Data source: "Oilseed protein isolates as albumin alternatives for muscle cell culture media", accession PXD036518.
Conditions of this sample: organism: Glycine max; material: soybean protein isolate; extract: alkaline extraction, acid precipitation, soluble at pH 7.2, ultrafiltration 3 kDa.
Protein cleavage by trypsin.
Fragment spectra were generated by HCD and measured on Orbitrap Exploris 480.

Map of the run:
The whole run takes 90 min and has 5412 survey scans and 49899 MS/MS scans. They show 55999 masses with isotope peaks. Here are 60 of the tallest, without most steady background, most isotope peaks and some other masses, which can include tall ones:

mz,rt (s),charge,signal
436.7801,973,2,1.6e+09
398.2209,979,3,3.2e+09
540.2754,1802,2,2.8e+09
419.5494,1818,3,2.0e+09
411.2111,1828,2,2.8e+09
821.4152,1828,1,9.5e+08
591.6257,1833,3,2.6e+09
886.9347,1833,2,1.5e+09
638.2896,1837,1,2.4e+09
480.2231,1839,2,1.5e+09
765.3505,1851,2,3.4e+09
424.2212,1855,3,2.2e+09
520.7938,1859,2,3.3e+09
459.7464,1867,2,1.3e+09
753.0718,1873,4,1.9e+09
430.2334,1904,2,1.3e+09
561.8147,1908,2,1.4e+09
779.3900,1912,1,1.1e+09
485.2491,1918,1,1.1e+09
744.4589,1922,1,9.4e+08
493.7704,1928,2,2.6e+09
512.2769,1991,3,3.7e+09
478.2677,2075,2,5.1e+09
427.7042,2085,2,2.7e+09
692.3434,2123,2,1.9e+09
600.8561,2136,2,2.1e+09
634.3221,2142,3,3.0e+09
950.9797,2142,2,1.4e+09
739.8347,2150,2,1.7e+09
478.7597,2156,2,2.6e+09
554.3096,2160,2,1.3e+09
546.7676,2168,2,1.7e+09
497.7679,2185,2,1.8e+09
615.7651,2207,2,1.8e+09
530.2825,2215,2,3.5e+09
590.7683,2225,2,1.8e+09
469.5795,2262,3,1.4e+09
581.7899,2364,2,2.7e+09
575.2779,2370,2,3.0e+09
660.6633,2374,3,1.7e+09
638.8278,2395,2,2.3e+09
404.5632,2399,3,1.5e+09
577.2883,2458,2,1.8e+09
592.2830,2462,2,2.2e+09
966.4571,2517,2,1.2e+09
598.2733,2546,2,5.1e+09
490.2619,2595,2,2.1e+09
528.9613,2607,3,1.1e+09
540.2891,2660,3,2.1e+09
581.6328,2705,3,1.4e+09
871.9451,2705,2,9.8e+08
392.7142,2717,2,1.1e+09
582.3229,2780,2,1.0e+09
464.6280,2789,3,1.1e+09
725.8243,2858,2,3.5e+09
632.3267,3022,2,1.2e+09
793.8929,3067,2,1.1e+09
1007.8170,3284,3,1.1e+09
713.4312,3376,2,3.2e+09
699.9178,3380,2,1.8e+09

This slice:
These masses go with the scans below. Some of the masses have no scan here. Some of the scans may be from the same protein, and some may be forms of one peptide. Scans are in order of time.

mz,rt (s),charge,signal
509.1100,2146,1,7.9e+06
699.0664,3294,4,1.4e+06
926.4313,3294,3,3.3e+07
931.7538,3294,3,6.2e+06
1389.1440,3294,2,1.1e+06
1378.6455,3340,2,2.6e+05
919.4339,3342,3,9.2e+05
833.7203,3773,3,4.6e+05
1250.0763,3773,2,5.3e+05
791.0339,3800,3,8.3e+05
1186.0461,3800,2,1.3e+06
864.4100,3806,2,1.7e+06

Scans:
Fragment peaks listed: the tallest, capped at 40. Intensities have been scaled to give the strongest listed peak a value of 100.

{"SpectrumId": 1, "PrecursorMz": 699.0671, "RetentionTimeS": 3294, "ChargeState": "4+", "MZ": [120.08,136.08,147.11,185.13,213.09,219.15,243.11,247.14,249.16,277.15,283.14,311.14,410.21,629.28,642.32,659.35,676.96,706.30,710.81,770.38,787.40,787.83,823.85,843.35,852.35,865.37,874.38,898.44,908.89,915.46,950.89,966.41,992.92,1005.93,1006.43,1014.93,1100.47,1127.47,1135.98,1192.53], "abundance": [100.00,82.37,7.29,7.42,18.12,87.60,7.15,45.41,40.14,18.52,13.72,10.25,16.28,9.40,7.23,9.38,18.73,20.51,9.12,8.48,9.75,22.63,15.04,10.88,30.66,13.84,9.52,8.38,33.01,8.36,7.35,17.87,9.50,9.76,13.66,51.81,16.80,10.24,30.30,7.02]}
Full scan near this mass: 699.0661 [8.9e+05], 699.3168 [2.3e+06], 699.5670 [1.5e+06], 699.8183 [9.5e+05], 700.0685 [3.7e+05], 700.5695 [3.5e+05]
Assignment: unassigned

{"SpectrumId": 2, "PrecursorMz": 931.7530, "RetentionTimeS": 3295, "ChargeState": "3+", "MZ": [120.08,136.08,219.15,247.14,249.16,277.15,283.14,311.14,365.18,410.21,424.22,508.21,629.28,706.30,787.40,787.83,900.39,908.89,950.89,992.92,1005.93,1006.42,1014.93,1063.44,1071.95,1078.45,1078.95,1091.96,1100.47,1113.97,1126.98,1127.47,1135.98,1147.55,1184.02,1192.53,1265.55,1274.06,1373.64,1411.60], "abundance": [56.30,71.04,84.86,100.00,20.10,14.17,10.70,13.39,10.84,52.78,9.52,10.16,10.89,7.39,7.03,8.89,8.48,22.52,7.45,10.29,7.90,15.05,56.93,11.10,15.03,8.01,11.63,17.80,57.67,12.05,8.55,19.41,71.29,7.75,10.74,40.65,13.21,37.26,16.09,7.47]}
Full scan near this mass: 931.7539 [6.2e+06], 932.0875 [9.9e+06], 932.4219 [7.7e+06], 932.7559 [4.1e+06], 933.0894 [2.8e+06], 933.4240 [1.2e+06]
Assignment: unidentified

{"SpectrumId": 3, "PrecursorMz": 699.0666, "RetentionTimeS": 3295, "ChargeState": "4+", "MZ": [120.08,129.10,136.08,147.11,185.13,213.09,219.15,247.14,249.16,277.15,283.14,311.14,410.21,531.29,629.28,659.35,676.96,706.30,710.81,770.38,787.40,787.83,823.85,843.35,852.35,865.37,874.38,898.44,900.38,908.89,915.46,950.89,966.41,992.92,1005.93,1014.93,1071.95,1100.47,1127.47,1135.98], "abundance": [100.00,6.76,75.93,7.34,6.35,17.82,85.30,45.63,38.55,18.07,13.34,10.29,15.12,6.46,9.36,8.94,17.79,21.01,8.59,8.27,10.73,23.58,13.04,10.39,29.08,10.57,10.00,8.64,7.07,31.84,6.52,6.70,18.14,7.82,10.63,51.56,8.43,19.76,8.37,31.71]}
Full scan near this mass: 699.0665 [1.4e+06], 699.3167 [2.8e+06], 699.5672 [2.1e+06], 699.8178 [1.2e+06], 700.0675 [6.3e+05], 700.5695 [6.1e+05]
Assignment: not identified

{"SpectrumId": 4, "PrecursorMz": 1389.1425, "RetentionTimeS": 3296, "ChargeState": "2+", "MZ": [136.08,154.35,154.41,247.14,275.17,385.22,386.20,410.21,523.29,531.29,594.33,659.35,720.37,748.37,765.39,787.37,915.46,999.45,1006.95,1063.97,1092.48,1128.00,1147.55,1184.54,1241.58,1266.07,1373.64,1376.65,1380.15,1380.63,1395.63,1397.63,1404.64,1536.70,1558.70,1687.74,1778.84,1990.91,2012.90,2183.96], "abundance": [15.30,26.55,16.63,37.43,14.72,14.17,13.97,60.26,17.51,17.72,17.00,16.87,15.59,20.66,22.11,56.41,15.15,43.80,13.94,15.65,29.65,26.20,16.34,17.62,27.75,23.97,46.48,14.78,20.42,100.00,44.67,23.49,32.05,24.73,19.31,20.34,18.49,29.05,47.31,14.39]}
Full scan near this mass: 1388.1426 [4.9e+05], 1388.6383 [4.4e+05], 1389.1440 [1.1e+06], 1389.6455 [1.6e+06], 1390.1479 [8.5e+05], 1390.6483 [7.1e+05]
Assignment: no reliable match

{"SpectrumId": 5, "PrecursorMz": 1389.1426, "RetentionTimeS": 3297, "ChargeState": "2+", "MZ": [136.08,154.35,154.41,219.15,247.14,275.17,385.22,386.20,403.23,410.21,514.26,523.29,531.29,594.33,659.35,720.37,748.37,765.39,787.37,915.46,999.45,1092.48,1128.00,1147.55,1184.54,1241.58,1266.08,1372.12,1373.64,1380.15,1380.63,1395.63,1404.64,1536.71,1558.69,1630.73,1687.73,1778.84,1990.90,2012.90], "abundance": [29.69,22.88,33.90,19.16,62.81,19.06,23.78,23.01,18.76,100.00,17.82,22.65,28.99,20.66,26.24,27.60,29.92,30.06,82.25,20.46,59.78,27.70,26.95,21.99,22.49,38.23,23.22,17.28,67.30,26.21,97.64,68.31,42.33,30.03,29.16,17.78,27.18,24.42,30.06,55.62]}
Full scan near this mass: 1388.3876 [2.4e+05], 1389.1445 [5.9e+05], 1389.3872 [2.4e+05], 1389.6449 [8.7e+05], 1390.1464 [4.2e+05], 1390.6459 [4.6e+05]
Assignment: VFYLAGNPDIEYPETMQQQQQQK plus a sodium ion in place of a proton (+21.982 Da), site not determined
Estimated probability: 0.90
Source protein: Glycinin G4 (GY4, P02858)
Peak identities: 136.08 (imm(Y)) | 219.15 (a2) | 247.14 (b2) | 275.17 (y2) | 385.22 (y3-H2O) | 386.20 (y3-NH3) | 403.23 (y3) | 410.21 (b3) | 514.26 (y4-NH3) | 523.29 (b4) | 531.29 (y4) | 594.33 (b5) | 659.35 (y5) | 748.37 (b7-NH3) | 765.39 (b7) | 915.46 (y7) | 999.45 (b9) | 1092.48 (y18++) | 1128.00 (y19++) | 1147.55 (y9) | 1184.54 (y20++) | 1241.58 (b11) | 1266.08 (y21++) | 1373.64 (y11) | 1380.15 (precursor-H2O++) | 1380.63 (precursor-NH3++) | 1404.64 (b12) | 1536.71 (y12) | 1630.73 (b14) | 1778.84 (y14) | 2012.90 (y16)

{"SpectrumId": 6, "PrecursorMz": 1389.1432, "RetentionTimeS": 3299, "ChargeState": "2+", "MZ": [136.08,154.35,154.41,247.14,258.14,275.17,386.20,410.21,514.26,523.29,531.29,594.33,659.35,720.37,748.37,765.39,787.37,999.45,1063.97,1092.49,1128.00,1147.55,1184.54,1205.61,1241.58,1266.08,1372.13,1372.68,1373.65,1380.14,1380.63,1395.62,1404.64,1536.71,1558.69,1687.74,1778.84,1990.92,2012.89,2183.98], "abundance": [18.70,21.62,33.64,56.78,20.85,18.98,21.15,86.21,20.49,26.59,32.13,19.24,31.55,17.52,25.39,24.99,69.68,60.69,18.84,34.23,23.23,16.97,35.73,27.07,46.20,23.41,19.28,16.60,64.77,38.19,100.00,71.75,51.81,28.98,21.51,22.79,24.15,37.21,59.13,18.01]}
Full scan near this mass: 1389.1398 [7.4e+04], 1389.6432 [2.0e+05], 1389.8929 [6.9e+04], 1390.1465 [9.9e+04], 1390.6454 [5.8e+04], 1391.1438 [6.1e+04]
The same precursor as scan 5 and at about the same time. Shared peaks include scan 5's y11, y12, y14, y16, y18++, y19++, y20++ and y21++.
Assignment: VFYLAGNPDIEYPETMQQQQQQK with a sodium ion in place of a proton (+21.982 Da) (unlocalised)
Estimated probability: 0.90
Source protein: Glycinin G4 (GY4, P02858)
Peak identities: 136.08 (imm(Y)) | 247.14 (b2) | 258.14 (y2-NH3) | 275.17 (y2) | 386.20 (y3-NH3) | 410.21 (b3) | 514.26 (y4-NH3) | 523.29 (b4) | 531.29 (y4) | 594.33 (b5) | 659.35 (y5) | 748.37 (b7-NH3) | 765.39 (b7) | 999.45 (b9) | 1063.97 (y17++) | 1092.49 (y18++) | 1128.00 (y19++) | 1147.55 (y9) | 1184.54 (y20++) | 1241.58 (b11) | 1266.08 (y21++) | 1373.65 (y11) | 1380.14 (precursor-H2O++) | 1380.63 (precursor-NH3++) | 1404.64 (b12) | 1536.71 (y12) | 1778.84 (y14) | 2012.89 (y16) | 2183.98 (y18)

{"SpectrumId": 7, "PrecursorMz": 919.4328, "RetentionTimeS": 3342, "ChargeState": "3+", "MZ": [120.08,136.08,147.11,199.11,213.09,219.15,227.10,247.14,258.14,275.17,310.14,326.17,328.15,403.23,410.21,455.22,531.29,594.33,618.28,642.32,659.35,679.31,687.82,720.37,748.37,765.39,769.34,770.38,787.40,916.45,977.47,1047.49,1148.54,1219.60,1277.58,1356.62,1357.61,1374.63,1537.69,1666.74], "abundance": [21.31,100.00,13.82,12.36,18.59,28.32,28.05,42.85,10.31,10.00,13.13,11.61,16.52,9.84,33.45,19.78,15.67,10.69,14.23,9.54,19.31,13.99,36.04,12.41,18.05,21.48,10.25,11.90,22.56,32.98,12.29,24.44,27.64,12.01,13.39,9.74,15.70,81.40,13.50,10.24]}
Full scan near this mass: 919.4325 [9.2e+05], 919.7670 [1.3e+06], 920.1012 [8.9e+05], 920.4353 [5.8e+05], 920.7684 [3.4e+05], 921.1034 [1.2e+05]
Against scan 5, the neutral mass is about 20.99 Da lighter. Recurring here: scan 5's b2, b3, b5, b7, y2, y3, y4 and y5.
Assignment: VFYLAGNPDIEYPETMQ(deam)QQQQQK
Estimated probability: 0.98
Source protein: Glycinin G4 (GY4, P02858)
Peak identities: 120.08 (imm(F)) | 136.08 (imm(Y)) | 147.11 (y1) | 199.11 (PE-CO internal) | 213.09 (PD internal) | 219.15 (a2) | 227.10 (PE internal) | 247.14 (b2) | 258.14 (y2-NH3) | 275.17 (y2) | 310.14 (PET-H2O internal) | 326.17 (PDI internal) | 328.15 (PET internal) | 403.23 (y3) | 410.21 (b3) | 455.22 (PDIE internal) | 531.29 (y4) | 594.33 (b5) | 618.28 (PDIEY internal) | 642.32 (y5-NH3) | 659.35 (y5) | 679.31 (y11-NH3++) | 687.82 (y11++) | 748.37 (b7-NH3) | 765.39 (b7) | 769.34 (y12++) | 770.38 (y6-NH3) | 787.40 (y6) | 916.45 (y7) | 977.47 (b9) | 1047.49 (y8) | 1148.54 (y9) | 1219.60 (b11) | 1277.58 (y10) | 1356.62 (y11-H2O) | 1357.61 (y11-NH3) | 1374.63 (y11) | 1537.69 (y12) | 1666.74 (y13)

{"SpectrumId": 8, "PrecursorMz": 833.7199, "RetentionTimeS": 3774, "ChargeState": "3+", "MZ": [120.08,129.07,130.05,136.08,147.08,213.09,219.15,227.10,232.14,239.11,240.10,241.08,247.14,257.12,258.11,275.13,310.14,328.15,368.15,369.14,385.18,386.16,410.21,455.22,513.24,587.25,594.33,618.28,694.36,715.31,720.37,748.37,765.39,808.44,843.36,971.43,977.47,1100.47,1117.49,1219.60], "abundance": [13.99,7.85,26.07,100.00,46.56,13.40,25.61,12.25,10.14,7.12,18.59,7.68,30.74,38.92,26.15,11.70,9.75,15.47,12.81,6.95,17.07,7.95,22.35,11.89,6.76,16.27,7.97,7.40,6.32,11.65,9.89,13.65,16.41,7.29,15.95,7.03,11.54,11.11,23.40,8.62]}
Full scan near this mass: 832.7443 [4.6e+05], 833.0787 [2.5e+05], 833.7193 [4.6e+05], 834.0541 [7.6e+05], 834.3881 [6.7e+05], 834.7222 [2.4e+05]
Compared with scan 7, this peptide measures about 257.14 Da lighter. Recurring here: scan 7's b2, b3, b5, b7, b9 and b11. Moved by the same mass: that scan's y11 to 1117.49 (y9 here).
Assignment: VFYLAGNPDIEYPETMQQQQQ
Estimated probability: 0.90
Source protein: Glycinin G4 (GY4, P02858)
Peak identities: 120.08 (imm(F)) | 129.07 (y1-H2O) | 130.05 (y1-NH3) | 136.08 (imm(Y)) | 147.08 (y1) | 213.09 (PD internal) | 219.15 (a2) | 227.10 (PE internal) | 247.14 (b2) | 257.12 (y2-H2O) | 258.11 (y2-NH3) | 275.13 (y2) | 310.14 (PET-H2O internal) | 328.15 (PET internal) | 385.18 (y3-H2O) | 386.16 (y3-NH3) | 410.21 (b3) | 513.24 (y4-H2O) | 587.25 (PETMQ internal) | 594.33 (b5) | 618.28 (PDIEY internal) | 715.31 (PETMQQ internal) | 748.37 (b7-NH3) | 765.39 (b7) | 977.47 (b9) | 1100.47 (y9-NH3) | 1117.49 (y9) | 1219.60 (b11)

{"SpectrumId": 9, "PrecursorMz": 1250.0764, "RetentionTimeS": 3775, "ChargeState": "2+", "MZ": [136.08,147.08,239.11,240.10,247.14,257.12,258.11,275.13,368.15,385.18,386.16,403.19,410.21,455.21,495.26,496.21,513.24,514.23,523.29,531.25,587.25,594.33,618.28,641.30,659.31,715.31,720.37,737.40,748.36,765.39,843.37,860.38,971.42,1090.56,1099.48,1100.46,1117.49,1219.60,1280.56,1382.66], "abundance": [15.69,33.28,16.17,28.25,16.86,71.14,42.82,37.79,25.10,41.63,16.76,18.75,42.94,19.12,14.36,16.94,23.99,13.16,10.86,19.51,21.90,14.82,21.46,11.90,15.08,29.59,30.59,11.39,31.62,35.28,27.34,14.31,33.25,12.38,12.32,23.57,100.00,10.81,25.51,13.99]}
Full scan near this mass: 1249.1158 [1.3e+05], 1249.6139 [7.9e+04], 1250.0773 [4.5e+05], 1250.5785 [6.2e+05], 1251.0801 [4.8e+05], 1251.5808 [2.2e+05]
The same neutral mass as scan 8, in a different charge state and at about the same time. Recurring here: that scan's b2, b3, b5, b7, b11, y1, y2 and y9.
Assignment: VFYLAGNPDIEYPETMQQQQQ
Estimated probability: 0.99
Source protein: Glycinin G4 (GY4, P02858)
Peak identities: 136.08 (imm(Y)) | 147.08 (y1) | 247.14 (b2) | 257.12 (y2-H2O) | 258.11 (y2-NH3) | 275.13 (y2) | 385.18 (y3-H2O) | 386.16 (y3-NH3) | 403.19 (y3) | 410.21 (b3) | 455.21 (PDIE internal) | 495.26 (FYLA internal) | 513.24 (y4-H2O) | 514.23 (y4-NH3) | 523.29 (b4) | 531.25 (y4) | 587.25 (PETMQ internal) | 594.33 (b5) | 618.28 (PDIEY internal) | 659.31 (y5) | 715.31 (PETMQQ internal) | 737.40 (a7) | 748.36 (b7-NH3) | 765.39 (b7) | 1090.56 (b10) | 1099.48 (y9-H2O) | 1100.46 (y9-NH3) | 1117.49 (y9) | 1219.60 (b11) | 1280.56 (y10) | 1382.66 (b12)

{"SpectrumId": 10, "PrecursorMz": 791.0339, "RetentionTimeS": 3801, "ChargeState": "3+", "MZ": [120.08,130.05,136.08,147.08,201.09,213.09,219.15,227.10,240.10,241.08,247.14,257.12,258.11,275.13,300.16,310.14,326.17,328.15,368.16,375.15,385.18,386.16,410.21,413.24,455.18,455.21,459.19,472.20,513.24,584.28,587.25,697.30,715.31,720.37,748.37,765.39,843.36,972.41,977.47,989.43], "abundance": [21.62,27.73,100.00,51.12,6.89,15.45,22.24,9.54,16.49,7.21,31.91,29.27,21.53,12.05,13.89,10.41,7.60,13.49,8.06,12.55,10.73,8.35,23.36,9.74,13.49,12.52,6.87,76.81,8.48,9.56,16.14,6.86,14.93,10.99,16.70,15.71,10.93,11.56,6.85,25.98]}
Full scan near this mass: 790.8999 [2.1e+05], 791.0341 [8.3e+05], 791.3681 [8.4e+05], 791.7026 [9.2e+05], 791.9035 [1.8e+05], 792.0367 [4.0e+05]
Compared with scan 8, the neutral mass is about 128.06 Da lighter. Recurring here: that scan's b2, b3, b7, b9, y1 and y2. Moved by the same mass: scan 8's y9 to 989.43 (y8 here).
Assignment: VFYLAGNPDIEYPETMQQQQ
Estimated probability: 0.90
Source protein: Glycinin G4 (GY4, P02858)
Peak identities: 120.08 (imm(F)) | 130.05 (y1-NH3) | 136.08 (imm(Y)) | 147.08 (y1) | 213.09 (PD internal) | 219.15 (a2) | 227.10 (PE internal) | 247.14 (b2) | 257.12 (y2-H2O) | 258.11 (y2-NH3) | 275.13 (y2) | 310.14 (PET-H2O internal) | 326.17 (PDI internal) | 328.15 (PET internal) | 385.18 (y3-H2O) | 386.16 (y3-NH3) | 410.21 (b3) | 455.21 (PDIE internal) | 459.19 (PETM internal) | 513.24 (y4-H2O) | 587.25 (PETMQ internal) | 715.31 (PETMQQ internal) | 748.37 (b7-NH3) | 765.39 (b7) | 972.41 (y8-NH3) | 977.47 (b9) | 989.43 (y8)

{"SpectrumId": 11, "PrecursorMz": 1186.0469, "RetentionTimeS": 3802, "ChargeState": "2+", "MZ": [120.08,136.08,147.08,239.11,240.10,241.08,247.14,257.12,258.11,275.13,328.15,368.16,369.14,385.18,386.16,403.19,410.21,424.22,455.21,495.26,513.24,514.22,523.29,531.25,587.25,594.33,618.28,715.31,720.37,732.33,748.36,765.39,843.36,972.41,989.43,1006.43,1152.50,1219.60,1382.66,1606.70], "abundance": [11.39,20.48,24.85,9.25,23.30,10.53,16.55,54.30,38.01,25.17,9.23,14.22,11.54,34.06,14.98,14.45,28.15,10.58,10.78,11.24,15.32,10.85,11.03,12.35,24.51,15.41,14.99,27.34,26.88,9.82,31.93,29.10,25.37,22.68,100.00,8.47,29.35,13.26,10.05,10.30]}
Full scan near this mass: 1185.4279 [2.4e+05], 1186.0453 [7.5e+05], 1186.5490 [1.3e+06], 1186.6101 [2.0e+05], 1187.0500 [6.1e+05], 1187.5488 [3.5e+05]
Same neutral mass as scan 10, at another charge and at about the same time. Recurring here: that scan's b2, b3, b7, y1, y2 and y8.
Assignment: VFYLAGNPDIEYPETMQQQQ
Estimated probability: 0.99
Source protein: Glycinin G4 (GY4, P02858)
Peak identities: 120.08 (imm(F)) | 136.08 (imm(Y)) | 147.08 (y1) | 247.14 (b2) | 257.12 (y2-H2O) | 258.11 (y2-NH3) | 275.13 (y2) | 328.15 (PET internal) | 385.18 (y3-H2O) | 386.16 (y3-NH3) | 403.19 (y3) | 410.21 (b3) | 424.22 (FYL internal) | 455.21 (PDIE internal) | 495.26 (FYLA internal) | 513.24 (y4-H2O) | 514.22 (y4-NH3) | 523.29 (b4) | 531.25 (y4) | 587.25 (PETMQ internal) | 594.33 (b5) | 618.28 (PDIEY internal) | 715.31 (PETMQQ internal) | 748.36 (b7-NH3) | 765.39 (b7) | 972.41 (y8-NH3) | 989.43 (y8) | 1152.50 (y9) | 1219.60 (b11) | 1382.66 (b12) | 1606.70 (y13)

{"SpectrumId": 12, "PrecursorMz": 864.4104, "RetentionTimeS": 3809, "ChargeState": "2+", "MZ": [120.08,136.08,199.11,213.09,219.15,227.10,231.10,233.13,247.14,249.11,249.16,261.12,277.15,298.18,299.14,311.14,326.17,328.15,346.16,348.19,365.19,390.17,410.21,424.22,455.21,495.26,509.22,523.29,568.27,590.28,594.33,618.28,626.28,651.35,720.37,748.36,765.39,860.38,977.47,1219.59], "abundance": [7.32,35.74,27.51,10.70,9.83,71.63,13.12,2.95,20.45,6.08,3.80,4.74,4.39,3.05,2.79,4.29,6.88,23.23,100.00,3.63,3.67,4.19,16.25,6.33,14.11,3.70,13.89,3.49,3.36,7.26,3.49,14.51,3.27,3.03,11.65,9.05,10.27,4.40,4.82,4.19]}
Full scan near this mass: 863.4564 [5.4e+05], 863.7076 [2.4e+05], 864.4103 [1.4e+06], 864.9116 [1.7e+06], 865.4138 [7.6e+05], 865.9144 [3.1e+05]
Compared with scan 11, the neutral mass is about 643.27 Da lighter. The peaks in common include that scan's b2, b3, b4, b5, b7 and b11. Moved by the same mass: that scan's y8 to 346.16 (y3 here), y9 to 509.22 (y4 here).
Assignment: VFYLAGNPDIEYPET
Estimated probability: 0.99
Source protein: Glycinin G4 (GY4, P02858)
Peak identities: 120.08 (imm(F)) | 136.08 (imm(Y)) | 199.11 (PE-CO internal) | 213.09 (PD internal) | 219.15 (a2) | 227.10 (PE internal) | 231.10 (y2-H2O) | 233.13 (YP-CO internal) | 247.14 (b2) | 249.11 (y2) | 249.16 (YL-CO internal) | 261.12 (YP internal) | 277.15 (YL internal) | 311.14 (FY internal) | 326.17 (PDI internal) | 328.15 (y3-H2O) | 346.16 (y3) | 348.19 (YLA internal) | 390.17 (EYP internal) | 410.21 (b3) | 424.22 (FYL internal) | 455.21 (PDIE internal) | 495.26 (FYLA internal) | 509.22 (y4) | 523.29 (b4) | 594.33 (b5) | 618.28 (PDIEY internal) | 651.35 (b6) | 748.36 (b7-NH3) | 765.39 (b7) | 977.47 (b9) | 1219.59 (b11)

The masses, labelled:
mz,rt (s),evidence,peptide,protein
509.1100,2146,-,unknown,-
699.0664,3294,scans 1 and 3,unknown,-
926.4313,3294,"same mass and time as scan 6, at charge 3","VFYLAGNPDIEYPETMQQQQQQK, carrying a sodium ion in place of a proton (+21.982 Da) at an undetermined site",GY4
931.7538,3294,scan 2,unknown,-
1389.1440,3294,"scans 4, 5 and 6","VFYLAGNPDIEYPETMQQQQQQK, carrying a sodium ion in place of a proton (+21.982 Da) at an undetermined site",GY4
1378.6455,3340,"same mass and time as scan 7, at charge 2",VFYLAGNPDIEYPETMQ(deam)QQQQQK,GY4
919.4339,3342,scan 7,VFYLAGNPDIEYPETMQ(deam)QQQQQK,GY4
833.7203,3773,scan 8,VFYLAGNPDIEYPETMQQQQQ,GY4
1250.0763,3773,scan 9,VFYLAGNPDIEYPETMQQQQQ,GY4
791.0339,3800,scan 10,VFYLAGNPDIEYPETMQQQQ,GY4
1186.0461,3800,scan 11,VFYLAGNPDIEYPETMQQQQ,GY4
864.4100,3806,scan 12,VFYLAGNPDIEYPET,GY4

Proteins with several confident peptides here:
- Scans 5, 6, 7, 8, 9, 10, 11 and 12: 4 peptides of Glycinin G4 (GY4, P02858). These scans cover residues 186-208 of its 563 residues.